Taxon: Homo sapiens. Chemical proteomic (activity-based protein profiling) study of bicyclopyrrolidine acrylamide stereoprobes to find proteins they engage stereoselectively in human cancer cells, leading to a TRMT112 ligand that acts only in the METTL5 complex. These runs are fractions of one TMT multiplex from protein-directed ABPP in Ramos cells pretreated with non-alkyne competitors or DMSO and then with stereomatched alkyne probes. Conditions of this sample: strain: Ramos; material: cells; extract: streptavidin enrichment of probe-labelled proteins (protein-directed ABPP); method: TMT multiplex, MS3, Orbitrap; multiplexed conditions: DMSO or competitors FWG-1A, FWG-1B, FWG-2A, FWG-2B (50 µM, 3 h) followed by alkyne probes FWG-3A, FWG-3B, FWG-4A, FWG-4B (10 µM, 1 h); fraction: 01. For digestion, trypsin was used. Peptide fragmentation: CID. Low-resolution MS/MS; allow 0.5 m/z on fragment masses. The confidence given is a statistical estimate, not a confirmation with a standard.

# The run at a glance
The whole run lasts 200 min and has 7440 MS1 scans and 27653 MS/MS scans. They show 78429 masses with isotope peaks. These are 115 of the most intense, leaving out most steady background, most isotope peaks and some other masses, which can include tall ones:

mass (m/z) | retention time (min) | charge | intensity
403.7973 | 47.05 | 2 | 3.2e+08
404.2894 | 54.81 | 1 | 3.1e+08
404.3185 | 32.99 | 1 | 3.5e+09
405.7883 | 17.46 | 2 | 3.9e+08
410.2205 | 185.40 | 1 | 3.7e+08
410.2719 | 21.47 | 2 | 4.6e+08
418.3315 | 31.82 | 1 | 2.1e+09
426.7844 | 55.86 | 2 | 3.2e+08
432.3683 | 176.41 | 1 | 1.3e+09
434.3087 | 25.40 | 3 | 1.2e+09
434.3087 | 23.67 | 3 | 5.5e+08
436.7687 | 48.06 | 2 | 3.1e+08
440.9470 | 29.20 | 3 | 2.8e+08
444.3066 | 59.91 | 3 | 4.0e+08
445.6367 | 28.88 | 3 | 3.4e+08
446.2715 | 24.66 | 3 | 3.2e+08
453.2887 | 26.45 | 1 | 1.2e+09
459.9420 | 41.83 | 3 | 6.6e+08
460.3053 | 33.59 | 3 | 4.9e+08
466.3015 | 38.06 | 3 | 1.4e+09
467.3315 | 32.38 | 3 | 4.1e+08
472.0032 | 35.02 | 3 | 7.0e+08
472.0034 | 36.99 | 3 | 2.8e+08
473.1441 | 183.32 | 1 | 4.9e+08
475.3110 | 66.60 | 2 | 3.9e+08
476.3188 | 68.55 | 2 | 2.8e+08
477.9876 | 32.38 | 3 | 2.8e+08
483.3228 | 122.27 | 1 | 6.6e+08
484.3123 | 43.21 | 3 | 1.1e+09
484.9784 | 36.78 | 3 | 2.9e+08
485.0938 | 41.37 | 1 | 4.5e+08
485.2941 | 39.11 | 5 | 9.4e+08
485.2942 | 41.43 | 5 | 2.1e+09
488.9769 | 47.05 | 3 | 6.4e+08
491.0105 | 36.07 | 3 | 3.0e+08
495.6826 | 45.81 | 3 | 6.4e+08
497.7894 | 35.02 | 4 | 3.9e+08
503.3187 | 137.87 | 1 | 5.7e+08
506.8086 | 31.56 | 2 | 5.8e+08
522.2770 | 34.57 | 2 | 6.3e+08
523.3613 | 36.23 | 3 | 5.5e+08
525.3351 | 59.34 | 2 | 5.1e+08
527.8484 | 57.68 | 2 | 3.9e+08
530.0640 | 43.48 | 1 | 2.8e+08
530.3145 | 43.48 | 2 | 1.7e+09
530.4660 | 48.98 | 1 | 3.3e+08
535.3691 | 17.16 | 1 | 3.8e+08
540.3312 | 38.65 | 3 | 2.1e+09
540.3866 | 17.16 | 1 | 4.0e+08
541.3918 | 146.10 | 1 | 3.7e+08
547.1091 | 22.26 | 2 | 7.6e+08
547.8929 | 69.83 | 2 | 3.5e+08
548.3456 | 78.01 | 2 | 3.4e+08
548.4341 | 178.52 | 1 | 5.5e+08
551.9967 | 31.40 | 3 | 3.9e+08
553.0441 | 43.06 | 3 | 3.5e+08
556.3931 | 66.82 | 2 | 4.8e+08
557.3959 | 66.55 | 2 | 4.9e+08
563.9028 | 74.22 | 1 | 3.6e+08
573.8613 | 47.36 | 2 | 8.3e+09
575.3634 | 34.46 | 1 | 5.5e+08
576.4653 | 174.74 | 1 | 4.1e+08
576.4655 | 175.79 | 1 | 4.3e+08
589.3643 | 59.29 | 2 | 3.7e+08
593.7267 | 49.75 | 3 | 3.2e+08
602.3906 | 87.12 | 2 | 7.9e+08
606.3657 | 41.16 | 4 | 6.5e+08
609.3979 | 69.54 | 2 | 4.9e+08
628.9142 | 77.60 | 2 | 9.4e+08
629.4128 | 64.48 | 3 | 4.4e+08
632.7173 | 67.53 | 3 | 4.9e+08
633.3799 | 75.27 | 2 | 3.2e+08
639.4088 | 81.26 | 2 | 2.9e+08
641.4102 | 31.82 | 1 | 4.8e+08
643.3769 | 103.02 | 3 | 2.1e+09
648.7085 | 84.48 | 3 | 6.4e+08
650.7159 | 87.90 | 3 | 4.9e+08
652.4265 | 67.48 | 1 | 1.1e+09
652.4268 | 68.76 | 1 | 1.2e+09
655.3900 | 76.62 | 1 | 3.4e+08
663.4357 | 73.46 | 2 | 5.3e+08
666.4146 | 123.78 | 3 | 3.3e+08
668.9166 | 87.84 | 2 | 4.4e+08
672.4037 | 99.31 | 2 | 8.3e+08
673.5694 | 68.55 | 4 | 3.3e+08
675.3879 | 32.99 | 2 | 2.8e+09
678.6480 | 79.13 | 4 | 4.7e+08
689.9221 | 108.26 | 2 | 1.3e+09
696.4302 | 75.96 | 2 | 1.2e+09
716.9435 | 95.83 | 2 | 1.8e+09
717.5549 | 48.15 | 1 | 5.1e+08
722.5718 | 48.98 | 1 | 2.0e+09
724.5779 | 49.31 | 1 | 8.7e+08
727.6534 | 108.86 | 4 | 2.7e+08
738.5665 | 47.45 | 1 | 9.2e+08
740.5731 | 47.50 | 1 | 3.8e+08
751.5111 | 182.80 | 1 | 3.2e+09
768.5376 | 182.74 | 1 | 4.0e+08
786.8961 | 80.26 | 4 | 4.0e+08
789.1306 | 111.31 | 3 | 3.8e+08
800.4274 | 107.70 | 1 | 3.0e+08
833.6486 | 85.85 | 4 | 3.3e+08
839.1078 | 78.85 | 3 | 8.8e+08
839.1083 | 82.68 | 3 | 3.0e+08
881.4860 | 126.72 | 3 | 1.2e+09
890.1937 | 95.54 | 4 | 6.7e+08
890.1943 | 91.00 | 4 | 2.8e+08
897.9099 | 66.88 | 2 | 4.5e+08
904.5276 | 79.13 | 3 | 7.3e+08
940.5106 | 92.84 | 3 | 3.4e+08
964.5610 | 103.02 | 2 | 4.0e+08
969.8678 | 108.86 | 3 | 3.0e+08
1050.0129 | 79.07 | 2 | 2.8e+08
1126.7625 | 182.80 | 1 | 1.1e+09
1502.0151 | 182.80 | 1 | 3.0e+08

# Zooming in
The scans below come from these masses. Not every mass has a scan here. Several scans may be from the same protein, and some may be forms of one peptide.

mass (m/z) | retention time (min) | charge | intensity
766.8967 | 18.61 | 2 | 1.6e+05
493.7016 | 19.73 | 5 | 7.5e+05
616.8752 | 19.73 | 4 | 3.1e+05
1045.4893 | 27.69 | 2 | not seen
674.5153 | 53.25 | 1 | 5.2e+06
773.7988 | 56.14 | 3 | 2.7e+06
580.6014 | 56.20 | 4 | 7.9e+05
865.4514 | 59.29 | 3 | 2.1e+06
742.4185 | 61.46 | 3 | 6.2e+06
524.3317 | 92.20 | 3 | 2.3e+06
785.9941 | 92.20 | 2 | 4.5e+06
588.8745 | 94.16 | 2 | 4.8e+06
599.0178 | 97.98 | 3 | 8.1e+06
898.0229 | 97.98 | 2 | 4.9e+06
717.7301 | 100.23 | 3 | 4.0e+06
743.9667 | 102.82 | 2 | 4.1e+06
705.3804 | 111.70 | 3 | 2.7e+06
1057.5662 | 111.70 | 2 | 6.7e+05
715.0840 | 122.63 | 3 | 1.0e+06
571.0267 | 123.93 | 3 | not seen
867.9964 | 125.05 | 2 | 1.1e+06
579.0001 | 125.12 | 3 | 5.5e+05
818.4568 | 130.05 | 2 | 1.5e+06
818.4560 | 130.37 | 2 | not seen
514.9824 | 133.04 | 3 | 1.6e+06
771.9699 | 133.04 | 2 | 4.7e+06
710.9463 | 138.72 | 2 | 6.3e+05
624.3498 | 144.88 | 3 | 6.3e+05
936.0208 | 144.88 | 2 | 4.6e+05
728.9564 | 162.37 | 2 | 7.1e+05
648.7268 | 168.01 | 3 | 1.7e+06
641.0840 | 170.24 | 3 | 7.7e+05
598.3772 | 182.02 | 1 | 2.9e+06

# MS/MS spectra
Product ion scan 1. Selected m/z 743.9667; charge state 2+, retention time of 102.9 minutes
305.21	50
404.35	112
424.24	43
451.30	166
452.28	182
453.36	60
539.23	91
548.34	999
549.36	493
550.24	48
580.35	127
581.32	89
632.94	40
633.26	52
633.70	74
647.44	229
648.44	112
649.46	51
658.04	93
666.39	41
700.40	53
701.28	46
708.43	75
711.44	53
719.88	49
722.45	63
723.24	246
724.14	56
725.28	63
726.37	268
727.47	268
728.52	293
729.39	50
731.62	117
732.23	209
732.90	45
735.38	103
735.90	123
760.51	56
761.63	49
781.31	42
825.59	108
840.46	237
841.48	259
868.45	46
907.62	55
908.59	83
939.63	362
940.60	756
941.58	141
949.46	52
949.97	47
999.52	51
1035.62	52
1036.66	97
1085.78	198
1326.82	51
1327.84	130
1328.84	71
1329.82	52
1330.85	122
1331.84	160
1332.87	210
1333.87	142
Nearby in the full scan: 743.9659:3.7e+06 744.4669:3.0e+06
Leading candidate: (tmtpro)-FQFIVPK(tmtpro)
Match confidence: secure, 99%
Could also be: n/a
Protein: Protein ABHD18 (ABHD18, Q0P651)
Assigned peaks: 548.34 y2; 939.63 b5; 727.47 b3; 840.46 b4; 647.44 y3; 452.28 b1; 451.30 y1; 580.35 b2; 648.44 y3 isotope; 1036.66 b6; 453.36 b1 isotope; 760.51 y4; 907.62 y5; 1035.62 y6; 424.24 a1

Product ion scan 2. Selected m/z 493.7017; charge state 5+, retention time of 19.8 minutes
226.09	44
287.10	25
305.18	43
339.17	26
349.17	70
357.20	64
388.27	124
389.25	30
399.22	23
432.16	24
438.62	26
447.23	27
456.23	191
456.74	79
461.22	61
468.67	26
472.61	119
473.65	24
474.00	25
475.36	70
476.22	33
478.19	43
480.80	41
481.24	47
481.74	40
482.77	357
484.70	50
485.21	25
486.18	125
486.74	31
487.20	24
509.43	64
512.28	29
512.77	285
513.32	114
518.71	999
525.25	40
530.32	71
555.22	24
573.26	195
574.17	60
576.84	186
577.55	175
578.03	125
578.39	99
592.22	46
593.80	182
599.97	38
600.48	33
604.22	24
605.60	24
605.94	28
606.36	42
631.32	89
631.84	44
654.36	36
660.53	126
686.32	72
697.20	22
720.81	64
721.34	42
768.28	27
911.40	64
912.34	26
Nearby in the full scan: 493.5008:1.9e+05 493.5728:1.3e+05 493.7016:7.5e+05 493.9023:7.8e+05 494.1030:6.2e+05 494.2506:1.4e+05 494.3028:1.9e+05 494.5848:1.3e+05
Leading candidate: (tmtpro)-STVK(tmtpro)PK(tmtpro)PQLSHSSR
Match confidence: secure, 99%
Could also be: n/a
Protein: E3 ubiquitin-protein ligase RBBP6 (RBBP6, Q7Z6E9)
Assigned peaks: 518.71 b6+++; 512.77 b4++; 573.26 y5; 456.23 y8++; 593.80 b8+++; 660.53 b10+++; 486.18 y4; 686.32 y6; 349.17 y3; 911.40 y8; 574.17 y5 isotope; 912.34 y8 isotope; 555.22 y5-H2O

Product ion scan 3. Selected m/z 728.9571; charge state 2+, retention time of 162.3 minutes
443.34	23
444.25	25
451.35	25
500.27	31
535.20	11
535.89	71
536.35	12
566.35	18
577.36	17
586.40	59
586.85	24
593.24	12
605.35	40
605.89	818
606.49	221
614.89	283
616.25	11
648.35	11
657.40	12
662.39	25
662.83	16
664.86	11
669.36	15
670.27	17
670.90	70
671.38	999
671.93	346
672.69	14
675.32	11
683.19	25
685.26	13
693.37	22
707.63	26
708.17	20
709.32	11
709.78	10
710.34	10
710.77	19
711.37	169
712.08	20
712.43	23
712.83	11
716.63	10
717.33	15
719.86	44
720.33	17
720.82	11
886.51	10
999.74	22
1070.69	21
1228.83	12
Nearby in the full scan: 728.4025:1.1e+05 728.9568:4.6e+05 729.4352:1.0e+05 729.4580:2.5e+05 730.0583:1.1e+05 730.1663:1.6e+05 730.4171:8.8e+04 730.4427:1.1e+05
Leading candidate: (tmtpro)-ALIGNILATGLP
Match confidence: probable, 90%
Could also be: n/a
Protein: Cell division control protein 6 homolog (CDC6, Q99741)
Assigned peaks: 719.86 precursor-H2O++; 999.74 b7; 1070.69 b8

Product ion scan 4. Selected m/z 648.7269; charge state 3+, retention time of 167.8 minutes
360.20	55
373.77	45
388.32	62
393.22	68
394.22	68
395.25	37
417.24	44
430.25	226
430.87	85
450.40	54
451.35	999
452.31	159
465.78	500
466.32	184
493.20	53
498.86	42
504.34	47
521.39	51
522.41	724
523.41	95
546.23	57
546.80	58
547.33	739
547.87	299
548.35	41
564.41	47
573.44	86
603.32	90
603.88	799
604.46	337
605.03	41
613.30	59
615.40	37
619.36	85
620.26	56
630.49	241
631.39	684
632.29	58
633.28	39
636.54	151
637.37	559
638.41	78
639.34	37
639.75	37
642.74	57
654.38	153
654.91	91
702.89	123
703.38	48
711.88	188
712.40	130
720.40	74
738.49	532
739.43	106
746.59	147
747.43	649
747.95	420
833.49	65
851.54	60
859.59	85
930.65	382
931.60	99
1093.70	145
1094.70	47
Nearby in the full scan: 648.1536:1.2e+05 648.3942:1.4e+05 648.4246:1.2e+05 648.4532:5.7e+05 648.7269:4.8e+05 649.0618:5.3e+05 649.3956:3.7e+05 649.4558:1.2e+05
Leading candidate: (tmtpro)-ALGSILAYLTDAK(tmtpro)
Match confidence: secure, 99%
Could also be: n/a
Protein: Paladin (PALD1, Q9ULE6)
Assigned peaks: 451.35 y1; 603.88 b9++; 547.33 b8++; 522.41 y2; 747.43 b12++; 637.37 y3; 738.49 y4; 465.78 b7++; 930.65 b7; 430.25 b6++; 711.88 b11++; 452.31 y1 isotope; 654.38 b10++; 746.59 b5; 1093.70 b8; 702.89 b11-H2O++; 739.43 y4 isotope; 931.60 b7 isotope; 523.41 y2 isotope; 619.36 y3-H2O; 859.59 b6; 638.41 y3 isotope; 833.49 y5-H2O; 851.54 y5; 1094.70 b8 isotope; 615.40 b4-H2O

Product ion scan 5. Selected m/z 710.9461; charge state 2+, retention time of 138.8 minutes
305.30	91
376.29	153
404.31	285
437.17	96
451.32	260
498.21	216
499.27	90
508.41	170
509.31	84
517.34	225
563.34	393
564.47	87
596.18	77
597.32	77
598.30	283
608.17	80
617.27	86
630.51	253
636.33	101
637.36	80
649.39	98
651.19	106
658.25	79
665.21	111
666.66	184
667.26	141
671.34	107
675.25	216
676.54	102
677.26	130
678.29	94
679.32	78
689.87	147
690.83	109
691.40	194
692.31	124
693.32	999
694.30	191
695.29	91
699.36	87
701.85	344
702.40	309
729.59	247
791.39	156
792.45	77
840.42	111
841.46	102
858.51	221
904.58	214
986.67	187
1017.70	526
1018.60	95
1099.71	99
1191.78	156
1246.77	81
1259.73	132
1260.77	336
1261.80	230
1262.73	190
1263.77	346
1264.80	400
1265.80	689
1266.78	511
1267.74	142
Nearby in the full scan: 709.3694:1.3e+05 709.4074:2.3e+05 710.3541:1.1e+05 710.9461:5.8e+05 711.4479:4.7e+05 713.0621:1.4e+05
Leading candidate: (tmtpro)-VLLVEQLFR
Match confidence: secure, 99%
Could also be: n/a
Protein: Interferon-induced helicase C domain-containing protein 1 (IFIH1, Q9BYX4)
Assigned peaks: 1017.70 y8; 563.34 y4; 701.85 precursor-H2O++; 404.31 b1; 630.51 b3; 729.59 b4; 517.34 b2; 858.51 b5; 904.58 y7; 986.67 b6; 791.39 y6; 376.29 a1; 1099.71 b7; 1018.60 y8 isotope; 564.47 y4 isotope; 1246.77 b8; 792.45 y6 isotope

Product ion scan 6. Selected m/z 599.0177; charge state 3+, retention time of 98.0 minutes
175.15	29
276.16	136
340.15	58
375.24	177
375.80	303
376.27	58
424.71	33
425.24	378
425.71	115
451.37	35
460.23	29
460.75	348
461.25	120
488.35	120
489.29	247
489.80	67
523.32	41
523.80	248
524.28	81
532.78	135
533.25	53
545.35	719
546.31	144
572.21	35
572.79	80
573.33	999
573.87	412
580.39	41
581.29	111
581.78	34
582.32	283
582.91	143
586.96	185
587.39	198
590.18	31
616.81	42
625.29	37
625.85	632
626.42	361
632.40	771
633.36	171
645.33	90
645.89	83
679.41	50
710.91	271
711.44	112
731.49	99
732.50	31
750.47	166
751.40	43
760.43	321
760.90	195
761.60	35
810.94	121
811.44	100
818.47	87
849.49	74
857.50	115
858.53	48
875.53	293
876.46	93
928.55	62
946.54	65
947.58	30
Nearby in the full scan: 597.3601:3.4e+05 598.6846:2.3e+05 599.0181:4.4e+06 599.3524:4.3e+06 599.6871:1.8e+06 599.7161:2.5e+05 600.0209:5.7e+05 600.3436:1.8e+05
Leading candidate: (tmtpro)-FQVAVAGSVSGLVTR
Match confidence: secure, 99%
Could also be: n/a
Protein: Mitochondrial thiamine pyrophosphate carrier (SLC25A19, Q9HC21)
Assigned peaks: 573.33 b9-H2O++; 632.40 y6; 545.35 y5; 625.85 b10++; 425.24 b5++; 460.75 b6++; 760.43 b13++; 375.80 b4++; 875.53 y9; 582.32 b9++; 710.91 b12++; 489.29 b7++; 375.24 y3; 633.36 y6 isotope; 750.47 b4; 546.31 y5 isotope; 276.16 y2; 532.78 b8++; 810.94 b14++; 488.35 y4; 857.50 y9-H2O; 731.49 y7; 876.46 y9 isotope; 645.33 b11-H2O++; 818.47 y8; 849.49 b5; 946.54 y10; 928.55 y10-H2O; 679.41 b3; 858.53 y9-H2O isotope; 751.40 b4 isotope; 523.32 y11++; 580.39 b2; 947.58 y10 isotope; 175.15 y1

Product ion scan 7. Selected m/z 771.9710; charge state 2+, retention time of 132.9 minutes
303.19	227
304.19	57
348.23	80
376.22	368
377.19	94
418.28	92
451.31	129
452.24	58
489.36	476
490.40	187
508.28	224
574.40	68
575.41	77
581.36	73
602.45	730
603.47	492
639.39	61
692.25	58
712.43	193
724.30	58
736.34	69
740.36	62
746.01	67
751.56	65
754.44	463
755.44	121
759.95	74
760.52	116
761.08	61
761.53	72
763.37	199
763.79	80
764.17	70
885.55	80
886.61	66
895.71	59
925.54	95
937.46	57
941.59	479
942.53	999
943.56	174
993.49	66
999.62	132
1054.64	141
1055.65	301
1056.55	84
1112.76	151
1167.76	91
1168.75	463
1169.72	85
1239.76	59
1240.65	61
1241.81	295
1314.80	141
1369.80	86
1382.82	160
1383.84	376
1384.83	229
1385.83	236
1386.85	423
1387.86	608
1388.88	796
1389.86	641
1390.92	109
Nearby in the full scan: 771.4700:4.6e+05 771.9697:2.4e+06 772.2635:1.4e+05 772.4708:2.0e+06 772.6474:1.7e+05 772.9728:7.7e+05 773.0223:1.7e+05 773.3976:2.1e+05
Leading candidate: (tmtpro)-ALLPWLLEQR
Match confidence: probable, 95%
Could also be: n/a
Protein: tRNA (uracil-5-)-methyltransferase homolog A (TRMT2A, Q8IZ69)
Assigned peaks: 602.45 b3; 941.59 y7; 489.36 b2; 376.22 b1; 303.19 y2; 490.40 b2 isotope; 1054.64 y8; 377.19 b1 isotope; 1167.76 y9; 348.23 a1; 885.55 b5; 575.41 y9-H2O++; 574.40 a3; 1240.65 b8

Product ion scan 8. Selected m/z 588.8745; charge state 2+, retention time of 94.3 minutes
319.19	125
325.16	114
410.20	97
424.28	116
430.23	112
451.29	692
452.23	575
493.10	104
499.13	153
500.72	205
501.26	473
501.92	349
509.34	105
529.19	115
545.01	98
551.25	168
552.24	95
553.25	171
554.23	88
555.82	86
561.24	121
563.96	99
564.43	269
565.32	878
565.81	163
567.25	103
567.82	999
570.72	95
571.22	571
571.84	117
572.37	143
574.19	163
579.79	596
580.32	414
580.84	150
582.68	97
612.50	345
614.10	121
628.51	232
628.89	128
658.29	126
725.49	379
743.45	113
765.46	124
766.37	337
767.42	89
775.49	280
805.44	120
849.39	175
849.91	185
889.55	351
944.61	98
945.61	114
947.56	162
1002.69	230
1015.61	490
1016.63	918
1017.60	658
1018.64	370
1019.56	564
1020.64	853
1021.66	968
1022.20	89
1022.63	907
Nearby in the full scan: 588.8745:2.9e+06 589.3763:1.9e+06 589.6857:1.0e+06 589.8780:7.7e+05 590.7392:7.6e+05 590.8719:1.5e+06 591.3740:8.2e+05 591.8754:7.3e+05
Leading candidate: (tmtpro)-FLPLNIR
Match confidence: probable, 95%
Could also be: n/a
Protein: E3 ubiquitin-protein ligase RBBP6 (RBBP6, Q7Z6E9)
Assigned peaks: 565.32 b2; 579.79 precursor-H2O++; 725.49 y6; 889.55 b5; 612.50 y5; 775.49 b4; 1002.69 b6; 424.28 a1

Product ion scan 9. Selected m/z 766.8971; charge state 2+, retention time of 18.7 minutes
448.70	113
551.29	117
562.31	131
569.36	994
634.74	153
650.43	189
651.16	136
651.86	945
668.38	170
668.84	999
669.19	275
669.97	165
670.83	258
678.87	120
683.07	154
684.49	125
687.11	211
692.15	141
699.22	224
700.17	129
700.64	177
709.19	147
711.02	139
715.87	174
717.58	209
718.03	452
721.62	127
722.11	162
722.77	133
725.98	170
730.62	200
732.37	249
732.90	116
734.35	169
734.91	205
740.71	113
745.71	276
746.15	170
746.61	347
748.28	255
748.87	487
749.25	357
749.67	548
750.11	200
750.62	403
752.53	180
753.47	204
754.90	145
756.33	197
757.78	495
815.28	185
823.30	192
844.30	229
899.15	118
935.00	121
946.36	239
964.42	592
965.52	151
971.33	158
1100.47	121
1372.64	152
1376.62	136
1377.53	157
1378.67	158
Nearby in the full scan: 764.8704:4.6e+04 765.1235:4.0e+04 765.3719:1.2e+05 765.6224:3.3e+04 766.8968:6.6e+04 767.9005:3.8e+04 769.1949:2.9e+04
Leading candidate: (tmtpro)-QEGESEPPVTR
Match confidence: probable, 90%
Could also be: n/a
Protein: tRNA (uracil-5-)-methyltransferase homolog A (TRMT2A, Q8IZ69)
Assigned peaks: 569.36 y5; 964.42 b6; 757.78 precursor-H2O++; 748.28 b4; 946.36 b6-H2O; 971.33 y9; 965.52 b6 isotope; 562.31 b2; 1100.47 y10

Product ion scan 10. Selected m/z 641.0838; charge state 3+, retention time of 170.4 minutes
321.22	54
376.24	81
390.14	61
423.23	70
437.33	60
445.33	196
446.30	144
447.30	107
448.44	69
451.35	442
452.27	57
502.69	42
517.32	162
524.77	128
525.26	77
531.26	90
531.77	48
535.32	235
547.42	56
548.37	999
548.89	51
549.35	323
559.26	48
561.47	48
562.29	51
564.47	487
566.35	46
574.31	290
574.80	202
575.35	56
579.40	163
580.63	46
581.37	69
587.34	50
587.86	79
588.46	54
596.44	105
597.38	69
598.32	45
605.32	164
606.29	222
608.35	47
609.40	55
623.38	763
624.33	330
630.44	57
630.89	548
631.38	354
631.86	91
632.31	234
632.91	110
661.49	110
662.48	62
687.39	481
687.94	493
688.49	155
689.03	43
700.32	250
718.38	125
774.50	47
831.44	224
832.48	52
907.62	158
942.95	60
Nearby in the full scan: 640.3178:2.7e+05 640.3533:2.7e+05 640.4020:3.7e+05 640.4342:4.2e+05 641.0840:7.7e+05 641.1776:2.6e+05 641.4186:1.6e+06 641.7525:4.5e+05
Leading candidate: (tmtpro)-LFLGLEAVILPK(tmtpro)
Match confidence: probable, 90%
Could also be: n/a
Protein: RNA exonuclease 5 (REXO5, Q96IC2)
Assigned peaks: 548.37 y2; 630.89 b9++; 687.94 b10++; 451.35 y1; 574.31 b8++; 524.77 b7++; 661.49 y3; 531.26 y2-NH3; 662.48 y3 isotope; 452.27 y1 isotope; 547.42 b2-H2O; 774.50 y4

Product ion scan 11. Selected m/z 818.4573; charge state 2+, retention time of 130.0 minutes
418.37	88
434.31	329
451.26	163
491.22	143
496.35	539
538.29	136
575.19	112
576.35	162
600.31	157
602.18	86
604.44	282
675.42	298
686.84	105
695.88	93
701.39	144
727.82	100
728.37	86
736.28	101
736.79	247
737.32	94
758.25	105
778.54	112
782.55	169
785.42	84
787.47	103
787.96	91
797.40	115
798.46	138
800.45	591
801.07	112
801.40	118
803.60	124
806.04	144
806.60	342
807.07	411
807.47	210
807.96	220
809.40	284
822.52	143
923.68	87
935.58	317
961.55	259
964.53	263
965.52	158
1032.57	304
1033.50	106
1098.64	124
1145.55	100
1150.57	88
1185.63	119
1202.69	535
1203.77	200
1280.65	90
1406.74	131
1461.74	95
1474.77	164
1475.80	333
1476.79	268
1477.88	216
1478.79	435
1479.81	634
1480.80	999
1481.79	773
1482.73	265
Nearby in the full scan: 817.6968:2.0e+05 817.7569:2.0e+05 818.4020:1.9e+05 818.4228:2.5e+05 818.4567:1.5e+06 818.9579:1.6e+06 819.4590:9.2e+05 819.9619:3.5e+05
Leading candidate: (tmtpro)-EGIAFLYSLYR
Match confidence: secure, 99%
Could also be: n/a
Protein: DNA excision repair protein ERCC-6-like (ERCC6L, Q2NKX8)
Assigned peaks: 1202.69 y10; 434.31 b1; 935.58 b6; 1032.57 y8; 675.42 b4; 809.40 precursor-H2O++; 604.44 b3; 961.55 y7; 1203.77 y10 isotope; 451.26 y3; 576.35 a3; 701.39 y5; 822.52 b5; 491.22 b2; 538.29 y4; 1098.64 b7; 1185.63 b8; 797.40 y6-NH3; 1033.50 y8 isotope; 1145.55 y9; 1461.74 b10; 1280.65 b9-H2O

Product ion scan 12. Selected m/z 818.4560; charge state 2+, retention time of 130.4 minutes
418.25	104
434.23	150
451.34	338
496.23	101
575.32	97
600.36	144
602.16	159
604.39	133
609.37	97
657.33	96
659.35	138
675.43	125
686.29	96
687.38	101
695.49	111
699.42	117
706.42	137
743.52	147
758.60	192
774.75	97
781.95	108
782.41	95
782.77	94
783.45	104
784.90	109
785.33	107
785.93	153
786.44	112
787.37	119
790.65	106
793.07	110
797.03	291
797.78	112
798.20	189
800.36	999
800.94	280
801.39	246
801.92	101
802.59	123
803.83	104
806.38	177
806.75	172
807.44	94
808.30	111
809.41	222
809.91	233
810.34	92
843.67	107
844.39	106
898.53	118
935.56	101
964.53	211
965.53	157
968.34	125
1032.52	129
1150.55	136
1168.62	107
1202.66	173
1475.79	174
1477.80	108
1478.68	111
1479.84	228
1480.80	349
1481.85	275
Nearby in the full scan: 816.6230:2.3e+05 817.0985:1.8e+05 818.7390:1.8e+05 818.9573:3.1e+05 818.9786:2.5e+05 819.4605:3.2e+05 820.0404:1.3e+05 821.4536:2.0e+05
The same precursor as scan 11 and at about the same time. Recurring here: that scan's b1, b3, b4, b6, y3, y8 and y10.
Leading candidate: (tmtpro)-EGIAFLYSLYR
Match confidence: probable, 90%
Could also be: n/a
Protein: DNA excision repair protein ERCC-6-like (ERCC6L, Q2NKX8)
Assigned peaks: 451.34 y3; 809.41 precursor-H2O++; 1202.66 y10; 434.23 b1; 604.39 b3; 1032.52 y8; 675.43 b4; 935.56 b6; 657.33 b4-H2O

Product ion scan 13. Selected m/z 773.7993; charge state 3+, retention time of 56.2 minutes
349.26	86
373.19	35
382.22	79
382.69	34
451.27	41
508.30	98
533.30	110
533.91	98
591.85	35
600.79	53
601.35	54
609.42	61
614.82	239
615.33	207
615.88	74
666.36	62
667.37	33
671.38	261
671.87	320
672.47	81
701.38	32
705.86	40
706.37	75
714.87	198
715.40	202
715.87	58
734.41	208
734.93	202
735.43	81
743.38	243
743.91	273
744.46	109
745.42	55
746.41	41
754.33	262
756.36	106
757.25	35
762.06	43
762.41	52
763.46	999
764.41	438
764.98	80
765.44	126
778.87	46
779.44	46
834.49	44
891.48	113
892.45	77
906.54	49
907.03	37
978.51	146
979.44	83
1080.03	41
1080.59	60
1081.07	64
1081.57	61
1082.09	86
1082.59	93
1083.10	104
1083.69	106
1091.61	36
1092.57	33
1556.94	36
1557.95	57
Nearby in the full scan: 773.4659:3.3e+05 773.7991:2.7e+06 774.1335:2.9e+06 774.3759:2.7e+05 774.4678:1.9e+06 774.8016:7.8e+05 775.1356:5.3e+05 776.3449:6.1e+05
Leading candidate: (tmtpro)-K(tmtpro)AGSLYLSGAPGTGK(tmtpro)
Match confidence: secure, 99%
Could also be: n/a
Protein: Cell division control protein 6 homolog (CDC6, Q99741)
Assigned peaks: 763.46 y5; 764.41 y5 isotope; 671.87 b7++; 743.91 b9++; 614.82 b6++; 734.41 b9-H2O++; 715.40 b8++; 978.51 y8; 891.48 y7; 533.30 b5++; 756.36 y13++; 508.30 y2; 979.44 y8 isotope; 382.22 y5++; 892.45 y7 isotope; 666.36 y4; 609.42 y3; 906.54 b13++; 778.87 b10++; 834.49 y6; 451.27 y1; 705.86 b8-H2O++; 1556.94 b10; 1091.61 y9; 667.37 y4 isotope

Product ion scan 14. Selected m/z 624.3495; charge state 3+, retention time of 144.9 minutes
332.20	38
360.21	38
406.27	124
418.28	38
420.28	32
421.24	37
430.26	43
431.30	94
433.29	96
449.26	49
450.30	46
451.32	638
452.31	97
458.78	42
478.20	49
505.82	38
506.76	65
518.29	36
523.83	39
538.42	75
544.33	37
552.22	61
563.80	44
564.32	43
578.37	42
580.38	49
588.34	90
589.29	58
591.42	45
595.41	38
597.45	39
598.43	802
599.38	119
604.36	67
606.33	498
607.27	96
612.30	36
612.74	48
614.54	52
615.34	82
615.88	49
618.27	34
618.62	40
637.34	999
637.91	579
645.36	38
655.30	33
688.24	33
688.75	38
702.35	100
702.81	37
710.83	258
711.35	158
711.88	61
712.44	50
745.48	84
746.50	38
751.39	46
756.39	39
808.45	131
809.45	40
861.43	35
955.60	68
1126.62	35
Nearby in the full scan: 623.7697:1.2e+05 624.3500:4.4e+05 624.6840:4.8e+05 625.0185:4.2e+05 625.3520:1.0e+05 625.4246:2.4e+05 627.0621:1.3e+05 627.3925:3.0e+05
Leading candidate: (tmtpro)-IADFGFGNFFK(tmtpro)
Match confidence: secure, 99%
Could also be: n/a
Protein: Serine/threonine-protein kinase SIK2 (SIK2, Q9H0K1)
Assigned peaks: 637.34 b9++; 598.43 y2; 451.32 y1; 710.83 b10++; 808.45 b5; 599.38 y2 isotope; 702.35 b10-H2O++ or b10-NH3++; 452.31 y1 isotope; 433.29 y1-H2O; 745.48 y3; 955.60 b6; 604.36 b3; 506.76 b7++; 580.38 y2-H2O; 751.39 b4; 563.80 b8++; 458.78 y5++; 809.45 b5 isotope; 418.28 b1; 746.50 y3 isotope; 1126.62 b8

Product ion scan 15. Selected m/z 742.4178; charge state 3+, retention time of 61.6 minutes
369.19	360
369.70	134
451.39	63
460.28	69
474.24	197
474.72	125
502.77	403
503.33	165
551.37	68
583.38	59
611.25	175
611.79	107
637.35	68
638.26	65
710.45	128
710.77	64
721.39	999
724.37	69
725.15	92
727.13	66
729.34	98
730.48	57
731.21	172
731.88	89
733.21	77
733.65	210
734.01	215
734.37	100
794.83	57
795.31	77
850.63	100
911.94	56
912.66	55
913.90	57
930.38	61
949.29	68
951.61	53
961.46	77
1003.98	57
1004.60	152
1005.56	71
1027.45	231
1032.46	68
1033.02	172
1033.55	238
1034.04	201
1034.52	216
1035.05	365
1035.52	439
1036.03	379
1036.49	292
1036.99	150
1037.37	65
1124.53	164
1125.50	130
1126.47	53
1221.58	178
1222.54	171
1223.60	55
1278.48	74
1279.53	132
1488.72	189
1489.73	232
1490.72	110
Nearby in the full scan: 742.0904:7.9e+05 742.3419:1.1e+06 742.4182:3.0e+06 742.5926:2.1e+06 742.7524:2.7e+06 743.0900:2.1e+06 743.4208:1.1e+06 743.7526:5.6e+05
Leading candidate: (tmtpro)-K(tmtpro)PLGPPPPSYTC(cam)FR
Match confidence: secure, 99%
Could also be: n/a
Protein: E3 ubiquitin-protein ligase RBBP6 (RBBP6, Q7Z6E9)
Assigned peaks: 502.77 b4++; 369.19 b1++; 1027.45 y8; 474.24 b3++; 1488.72 y13; 1221.58 y10; 611.25 y10++; 1222.54 y10 isotope; 1124.53 y9; 1004.60 b4; 1125.50 y9 isotope; 729.34 y5-NH3; 1278.48 y11; 1005.56 b4 isotope; 551.37 b5++; 930.38 y7; 583.38 y4; 730.48 y5-NH3 isotope

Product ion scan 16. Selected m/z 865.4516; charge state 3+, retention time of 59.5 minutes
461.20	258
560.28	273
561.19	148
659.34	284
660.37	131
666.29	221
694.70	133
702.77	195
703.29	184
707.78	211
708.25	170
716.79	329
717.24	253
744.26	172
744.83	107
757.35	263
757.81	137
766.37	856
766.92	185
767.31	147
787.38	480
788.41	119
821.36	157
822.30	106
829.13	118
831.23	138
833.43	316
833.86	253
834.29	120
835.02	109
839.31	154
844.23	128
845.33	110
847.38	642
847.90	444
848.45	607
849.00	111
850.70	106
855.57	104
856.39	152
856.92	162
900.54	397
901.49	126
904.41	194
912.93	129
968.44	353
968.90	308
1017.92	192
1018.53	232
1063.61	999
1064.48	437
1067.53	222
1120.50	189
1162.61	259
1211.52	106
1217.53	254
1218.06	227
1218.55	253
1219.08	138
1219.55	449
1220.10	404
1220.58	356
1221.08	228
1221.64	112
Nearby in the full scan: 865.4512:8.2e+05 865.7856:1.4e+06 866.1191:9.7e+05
Leading candidate: (tmtpro)-RGPSGC(cam)SGGPNTVYLQVVAAGSR
Match confidence: secure, 99%
Could also be: n/a
Protein: Zinc phosphodiesterase ELAC protein 2 (ELAC2, Q9BQ52)
Assigned peaks: 1063.61 y10; 766.37 y15++ or b13++; 787.38 y8; 847.90 b14++; 1064.48 y10 isotope; 900.54 y9; 968.44 b16++; 716.79 b12++; 659.34 y7; 560.28 y6; 757.35 b13-H2O++ or y15-H2O++; 1162.61 y11; 461.20 y5; 1217.53 b10; 1067.53 b18++ or y22++; 666.29 b11++; 904.41 b15++; 1017.92 b17++; 1120.50 b9; 660.37 y7 isotope; 901.49 y9 isotope; 788.41 y8 isotope

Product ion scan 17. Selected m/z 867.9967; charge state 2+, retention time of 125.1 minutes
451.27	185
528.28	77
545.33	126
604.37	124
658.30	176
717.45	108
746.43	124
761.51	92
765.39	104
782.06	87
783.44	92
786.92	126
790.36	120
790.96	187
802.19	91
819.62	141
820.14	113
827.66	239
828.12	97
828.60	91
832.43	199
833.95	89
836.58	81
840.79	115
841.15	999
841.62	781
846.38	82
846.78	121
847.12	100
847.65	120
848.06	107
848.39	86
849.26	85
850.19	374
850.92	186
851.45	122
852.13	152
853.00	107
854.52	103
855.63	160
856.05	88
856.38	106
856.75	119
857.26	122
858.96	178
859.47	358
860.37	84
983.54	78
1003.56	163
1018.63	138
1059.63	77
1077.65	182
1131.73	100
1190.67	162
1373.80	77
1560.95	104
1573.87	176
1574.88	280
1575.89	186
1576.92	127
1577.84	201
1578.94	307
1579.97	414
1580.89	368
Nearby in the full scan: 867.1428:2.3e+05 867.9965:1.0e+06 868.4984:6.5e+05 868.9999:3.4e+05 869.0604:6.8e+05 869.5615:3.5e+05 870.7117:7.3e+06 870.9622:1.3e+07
Leading candidate: (tmtpro)-GNQLC(cam)SLISGIIR
Match confidence: secure, 99%
Could also be: n/a
Protein: mRNA export factor GLE1 (GLE1, Q53GS7)
Assigned peaks: 841.62 y8-NH3; 1077.65 b7; 858.96 precursor-H2O++; 1190.67 b8; 1018.63 y9; 545.33 y5; 604.37 b3; 717.45 b4; 1560.95 b12; 1131.73 y10; 1059.63 b7-H2O; 1373.80 y12; 528.28 y5-NH3

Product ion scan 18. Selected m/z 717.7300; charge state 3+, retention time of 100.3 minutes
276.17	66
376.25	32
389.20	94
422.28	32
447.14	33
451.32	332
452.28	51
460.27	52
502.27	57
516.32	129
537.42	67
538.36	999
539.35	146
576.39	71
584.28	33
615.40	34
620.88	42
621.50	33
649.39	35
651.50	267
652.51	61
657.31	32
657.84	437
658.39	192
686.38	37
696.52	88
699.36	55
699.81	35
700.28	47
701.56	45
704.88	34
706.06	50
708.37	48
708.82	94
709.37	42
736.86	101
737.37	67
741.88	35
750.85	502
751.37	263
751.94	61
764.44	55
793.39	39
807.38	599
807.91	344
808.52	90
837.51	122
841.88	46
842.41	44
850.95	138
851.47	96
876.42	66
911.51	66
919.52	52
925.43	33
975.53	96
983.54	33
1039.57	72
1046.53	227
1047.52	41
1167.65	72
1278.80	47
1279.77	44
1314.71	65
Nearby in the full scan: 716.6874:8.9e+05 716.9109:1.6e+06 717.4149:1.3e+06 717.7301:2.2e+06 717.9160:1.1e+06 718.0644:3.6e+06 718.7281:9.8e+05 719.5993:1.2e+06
Leading candidate: (tmtpro)-ASLSTFQQM(ox)WISK(tmtpro)
Match confidence: secure, 99%
Could also be: n/a
Protein: Actin, cytoplasmic 2 (ACTG1, P63261) (or a close relative)
Assigned peaks: 538.36 y2; 807.38 b11++; 750.85 b10++; 657.84 b9++; 451.32 y1; 651.50 y3; 539.35 y2 isotope; 850.95 b12++; 837.51 y4; 1039.57 b7; 1167.65 b8; 576.39 b3; 911.51 b6; 1314.71 b9; 652.51 y3 isotope; 764.44 b5; 452.28 y1 isotope; 620.88 y7++; 741.88 b10-H2O++; 584.28 b8++; 376.25 b1

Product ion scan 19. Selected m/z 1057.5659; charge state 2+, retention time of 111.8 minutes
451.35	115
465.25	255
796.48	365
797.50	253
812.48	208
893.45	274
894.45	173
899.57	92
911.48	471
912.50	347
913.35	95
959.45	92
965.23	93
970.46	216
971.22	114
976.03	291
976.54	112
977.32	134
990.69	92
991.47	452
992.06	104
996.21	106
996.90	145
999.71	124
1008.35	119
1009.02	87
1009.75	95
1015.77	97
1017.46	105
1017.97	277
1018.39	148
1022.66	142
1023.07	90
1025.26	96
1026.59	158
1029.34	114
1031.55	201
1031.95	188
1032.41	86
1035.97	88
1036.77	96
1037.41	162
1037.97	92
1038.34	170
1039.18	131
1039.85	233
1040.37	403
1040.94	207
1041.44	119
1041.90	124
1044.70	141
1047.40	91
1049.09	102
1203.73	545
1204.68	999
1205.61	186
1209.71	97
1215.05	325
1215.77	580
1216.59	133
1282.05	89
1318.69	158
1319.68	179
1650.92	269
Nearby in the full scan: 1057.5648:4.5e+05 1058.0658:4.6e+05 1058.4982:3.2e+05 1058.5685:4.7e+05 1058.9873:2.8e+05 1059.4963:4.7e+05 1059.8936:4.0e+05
Leading candidate: (tmtpro)-C(cam)PYSVPFYPTFK(tmtpro)
Match confidence: secure, 99%
Could also be: n/a
Protein: mRNA export factor GLE1 (GLE1, Q53GS7)
Assigned peaks: 1203.73 y7; 911.48 b5; 796.48 y4; 912.50 b5 isotope; 893.45 b5-H2O; 465.25 b1; 812.48 b4; 894.45 b5-H2O isotope; 1318.69 b8; 451.35 y1; 959.45 y5

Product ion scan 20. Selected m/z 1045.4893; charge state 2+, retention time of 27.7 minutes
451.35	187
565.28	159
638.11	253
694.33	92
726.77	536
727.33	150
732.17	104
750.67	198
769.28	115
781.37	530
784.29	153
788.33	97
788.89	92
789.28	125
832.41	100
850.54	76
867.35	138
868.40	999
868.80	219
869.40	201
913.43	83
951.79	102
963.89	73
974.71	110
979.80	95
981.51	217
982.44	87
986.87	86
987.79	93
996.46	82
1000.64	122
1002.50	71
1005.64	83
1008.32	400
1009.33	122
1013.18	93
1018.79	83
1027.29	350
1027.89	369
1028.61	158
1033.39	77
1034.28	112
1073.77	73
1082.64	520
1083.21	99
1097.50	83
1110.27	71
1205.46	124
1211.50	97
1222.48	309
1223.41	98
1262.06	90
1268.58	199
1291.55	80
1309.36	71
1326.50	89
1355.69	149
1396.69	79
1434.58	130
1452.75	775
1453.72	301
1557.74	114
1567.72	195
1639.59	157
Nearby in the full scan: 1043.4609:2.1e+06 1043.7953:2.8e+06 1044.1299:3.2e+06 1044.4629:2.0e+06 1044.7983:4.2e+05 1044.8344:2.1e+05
Leading candidate: YTEEDPSGETLSSENK(tmtpro)
Match confidence: secure, 99%
Could also be: n/a
Protein: DNA excision repair protein ERCC-6-like (ERCC6L, Q2NKX8)
Assigned peaks: 868.40 y5; 1452.75 y11; 726.77 y11++; 781.37 y4; 1082.64 y7; 1008.32 b9; 1222.48 b11; 1453.72 y11 isotope; 638.11 b5; 981.51 y6; 1268.58 y9; 1567.72 y12; 451.35 y1; 565.28 y2; 1639.59 b15; 784.29 y12++; 1355.69 y10; 1009.33 b9 isotope; 1223.41 b11 isotope; 1211.50 y8; 694.33 y3; 982.44 y6 isotope; 913.43 y14++; 1291.55 b12-H2O; 1396.69 b13; 850.54 y5-H2O; 963.89 y15++; 1309.36 b12

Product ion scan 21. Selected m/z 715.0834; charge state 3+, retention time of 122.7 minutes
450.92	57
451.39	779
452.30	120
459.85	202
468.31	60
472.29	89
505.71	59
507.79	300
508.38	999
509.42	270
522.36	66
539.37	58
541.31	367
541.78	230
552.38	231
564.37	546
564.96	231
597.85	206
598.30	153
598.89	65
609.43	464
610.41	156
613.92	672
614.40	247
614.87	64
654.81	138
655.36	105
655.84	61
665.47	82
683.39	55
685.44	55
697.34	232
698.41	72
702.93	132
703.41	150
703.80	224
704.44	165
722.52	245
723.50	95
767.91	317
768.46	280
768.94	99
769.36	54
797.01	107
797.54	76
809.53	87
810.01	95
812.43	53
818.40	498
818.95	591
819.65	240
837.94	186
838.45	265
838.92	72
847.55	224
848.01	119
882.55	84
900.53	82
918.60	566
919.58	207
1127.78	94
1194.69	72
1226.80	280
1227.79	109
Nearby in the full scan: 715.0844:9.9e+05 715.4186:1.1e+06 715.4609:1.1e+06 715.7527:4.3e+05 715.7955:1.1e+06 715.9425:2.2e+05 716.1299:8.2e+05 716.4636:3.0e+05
Leading candidate: (tmtpro)-SFGSAQQALNILTGK(tmtpro)
Match confidence: secure, 99%
Could also be: n/a
Protein: RNA exonuclease 5 (REXO5, Q96IC2)
Assigned peaks: 508.38 y2; 451.39 y1; 818.95 b13++; 609.43 y3; 541.31 b8++; 767.91 b12++; 509.42 y2 isotope; 722.52 y4; 597.85 b9++; 704.44 y4-H2O; 610.41 y3 isotope; 654.81 b10++; 452.30 y1 isotope; 723.50 y4 isotope; 809.53 b13-H2O++; 882.55 b6; 665.47 b4-H2O; 1194.69 b9; 505.71 b7++; 539.37 b2; 683.39 b4

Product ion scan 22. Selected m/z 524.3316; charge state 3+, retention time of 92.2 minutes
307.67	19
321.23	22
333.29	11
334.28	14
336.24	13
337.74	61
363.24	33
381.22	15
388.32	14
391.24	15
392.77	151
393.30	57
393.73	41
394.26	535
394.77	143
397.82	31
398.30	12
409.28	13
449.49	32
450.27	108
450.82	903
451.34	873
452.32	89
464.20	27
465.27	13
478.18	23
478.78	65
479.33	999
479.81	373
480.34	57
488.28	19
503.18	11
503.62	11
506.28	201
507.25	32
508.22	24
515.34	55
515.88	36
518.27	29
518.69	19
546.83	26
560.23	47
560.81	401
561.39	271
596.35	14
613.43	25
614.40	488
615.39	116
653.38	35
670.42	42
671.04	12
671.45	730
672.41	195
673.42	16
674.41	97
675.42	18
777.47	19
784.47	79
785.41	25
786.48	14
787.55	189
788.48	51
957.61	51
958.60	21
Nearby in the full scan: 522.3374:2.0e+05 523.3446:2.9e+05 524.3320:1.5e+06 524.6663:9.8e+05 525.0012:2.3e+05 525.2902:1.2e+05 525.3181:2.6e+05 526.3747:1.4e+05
Leading candidate: (tmtpro)-AANLLLGYK(tmtpro)
Match confidence: secure, 99%
Could also be: n/a
Protein: Serine/threonine-protein kinase VRK2 (VRK2, Q86Y07)
Assigned peaks: 479.33 b7++; 450.82 b6++; 451.34 y1; 671.45 y3; 394.26 b5++; 614.40 y2; 560.81 b8++; 561.39 b3; 506.28 y6++; 672.41 y3 isotope; 787.55 b5; 392.77 y4++; 615.39 y2 isotope; 674.41 b4; 452.32 y1 isotope; 784.47 y4; 337.74 b4++; 788.48 b5 isotope; 957.61 b7; 653.38 y3-H2O; 449.49 y5++; 785.41 y4 isotope; 958.60 b7 isotope; 675.42 b4 isotope

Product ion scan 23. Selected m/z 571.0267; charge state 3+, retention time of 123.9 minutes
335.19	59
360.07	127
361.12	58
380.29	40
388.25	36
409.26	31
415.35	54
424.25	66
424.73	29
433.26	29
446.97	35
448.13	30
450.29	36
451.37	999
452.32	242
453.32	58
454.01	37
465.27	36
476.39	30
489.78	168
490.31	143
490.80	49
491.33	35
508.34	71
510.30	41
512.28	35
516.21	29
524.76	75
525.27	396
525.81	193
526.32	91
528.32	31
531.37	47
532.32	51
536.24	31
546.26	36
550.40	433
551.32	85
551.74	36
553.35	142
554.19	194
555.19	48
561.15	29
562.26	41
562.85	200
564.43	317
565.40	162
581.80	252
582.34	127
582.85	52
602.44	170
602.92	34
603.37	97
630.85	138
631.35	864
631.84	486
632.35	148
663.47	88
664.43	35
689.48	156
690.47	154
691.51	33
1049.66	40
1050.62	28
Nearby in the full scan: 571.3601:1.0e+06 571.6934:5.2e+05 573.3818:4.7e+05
Leading candidate: (tmtpro)-ALISPFDVIK(tmtpro)
Match confidence: secure, 98%
Could also be: n/a
Protein: Mitochondrial thiamine pyrophosphate carrier (SLC25A19, Q9HC21)
Assigned peaks: 451.37 y1; 631.35 b9++; 525.27 b7++; 564.43 y2; 452.32 y1 isotope; 602.44 b3; 689.48 b4; 663.47 y3; 664.43 y3 isotope

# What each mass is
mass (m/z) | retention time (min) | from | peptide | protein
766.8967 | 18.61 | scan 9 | (tmtpro)-QEGESEPPVTR | TRMT2A
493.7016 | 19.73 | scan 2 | (tmtpro)-STVK(tmtpro)PK(tmtpro)PQLSHSSR | RBBP6
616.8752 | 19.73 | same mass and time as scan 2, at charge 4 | (tmtpro)-STVK(tmtpro)PK(tmtpro)PQLSHSSR | RBBP6
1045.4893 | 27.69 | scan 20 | YTEEDPSGETLSSENK(tmtpro) | ERCC6L
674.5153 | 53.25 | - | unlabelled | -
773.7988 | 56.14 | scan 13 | (tmtpro)-K(tmtpro)AGSLYLSGAPGTGK(tmtpro) | CDC6
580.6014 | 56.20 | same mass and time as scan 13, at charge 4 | (tmtpro)-K(tmtpro)AGSLYLSGAPGTGK(tmtpro) | CDC6
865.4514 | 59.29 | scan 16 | (tmtpro)-RGPSGC(cam)SGGPNTVYLQVVAAGSR | ELAC2
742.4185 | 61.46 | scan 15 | (tmtpro)-K(tmtpro)PLGPPPPSYTC(cam)FR | RBBP6
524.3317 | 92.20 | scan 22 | (tmtpro)-AANLLLGYK(tmtpro) | VRK2
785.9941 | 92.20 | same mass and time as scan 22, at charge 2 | (tmtpro)-AANLLLGYK(tmtpro) | VRK2
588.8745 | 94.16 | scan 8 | (tmtpro)-FLPLNIR | RBBP6
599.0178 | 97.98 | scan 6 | (tmtpro)-FQVAVAGSVSGLVTR | SLC25A19
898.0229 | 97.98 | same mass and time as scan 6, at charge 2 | (tmtpro)-FQVAVAGSVSGLVTR | SLC25A19
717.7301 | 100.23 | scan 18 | (tmtpro)-ASLSTFQQM(ox)WISK(tmtpro) | ACTG1 (or a close relative)
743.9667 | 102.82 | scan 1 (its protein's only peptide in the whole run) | (tmtpro)-FQFIVPK(tmtpro) | ABHD18 (rests on one peptide)
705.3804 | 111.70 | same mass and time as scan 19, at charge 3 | (tmtpro)-C(cam)PYSVPFYPTFK(tmtpro) | GLE1
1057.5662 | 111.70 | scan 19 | (tmtpro)-C(cam)PYSVPFYPTFK(tmtpro) | GLE1
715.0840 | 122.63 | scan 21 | (tmtpro)-SFGSAQQALNILTGK(tmtpro) | REXO5
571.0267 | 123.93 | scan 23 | (tmtpro)-ALISPFDVIK(tmtpro) | SLC25A19
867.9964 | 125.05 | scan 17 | (tmtpro)-GNQLC(cam)SLISGIIR | GLE1
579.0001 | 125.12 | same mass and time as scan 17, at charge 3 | (tmtpro)-GNQLC(cam)SLISGIIR | GLE1
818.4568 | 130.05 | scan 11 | (tmtpro)-EGIAFLYSLYR | ERCC6L
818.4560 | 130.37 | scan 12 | (tmtpro)-EGIAFLYSLYR | ERCC6L
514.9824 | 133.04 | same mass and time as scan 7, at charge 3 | (tmtpro)-ALLPWLLEQR | TRMT2A
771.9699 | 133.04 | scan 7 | (tmtpro)-ALLPWLLEQR | TRMT2A
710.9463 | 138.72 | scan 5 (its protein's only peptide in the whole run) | (tmtpro)-VLLVEQLFR | IFIH1 (rests on one peptide)
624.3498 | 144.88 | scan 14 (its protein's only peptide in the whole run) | (tmtpro)-IADFGFGNFFK(tmtpro) | SIK2 (rests on one peptide)
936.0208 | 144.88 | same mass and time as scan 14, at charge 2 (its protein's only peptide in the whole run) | (tmtpro)-IADFGFGNFFK(tmtpro) | SIK2 (rests on one peptide)
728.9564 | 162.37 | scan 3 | (tmtpro)-ALIGNILATGLP | CDC6
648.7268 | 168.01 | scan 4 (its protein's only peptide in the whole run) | (tmtpro)-ALGSILAYLTDAK(tmtpro) | PALD1 (rests on one peptide)
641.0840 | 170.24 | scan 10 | (tmtpro)-LFLGLEAVILPK(tmtpro) | REXO5
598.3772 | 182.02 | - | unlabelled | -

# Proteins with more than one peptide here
- Scans 2, 8 and 15: 3 peptides of E3 ubiquitin-protein ligase RBBP6 (RBBP6, Q7Z6E9). These scans cover residues 150-163, 865-871 and 1610-1623 of its 1792 residues.
- Scans 3 and 13: 2 peptides of Cell division control protein 6 homolog (CDC6, Q99741). These scans cover residues 194-208 and 549-560 of its 560 residues.
- Scans 6 and 23: 2 peptides of Mitochondrial thiamine pyrophosphate carrier (SLC25A19, Q9HC21). These scans cover residues 16-40 of its 320 residues.
- Scans 7 and 9: 2 peptides of tRNA (uracil-5-)-methyltransferase homolog A (TRMT2A, Q8IZ69). These scans cover residues 157-167 and 208-217 of its 625 residues.
- Scans 10 and 21: 2 peptides of RNA exonuclease 5 (REXO5, Q96IC2). These scans cover residues 621-632 and 649-663 of its 774 residues.
- Scans 11, 12 and 20: 2 peptides of DNA excision repair protein ERCC-6-like (ERCC6L, Q2NKX8). These scans cover residues 102-112 and 1141-1156 of its 1250 residues.
- Scans 17 and 19: 2 peptides of mRNA export factor GLE1 (GLE1, Q53GS7). These scans cover residues 283-295 and 528-539 of its 698 residues.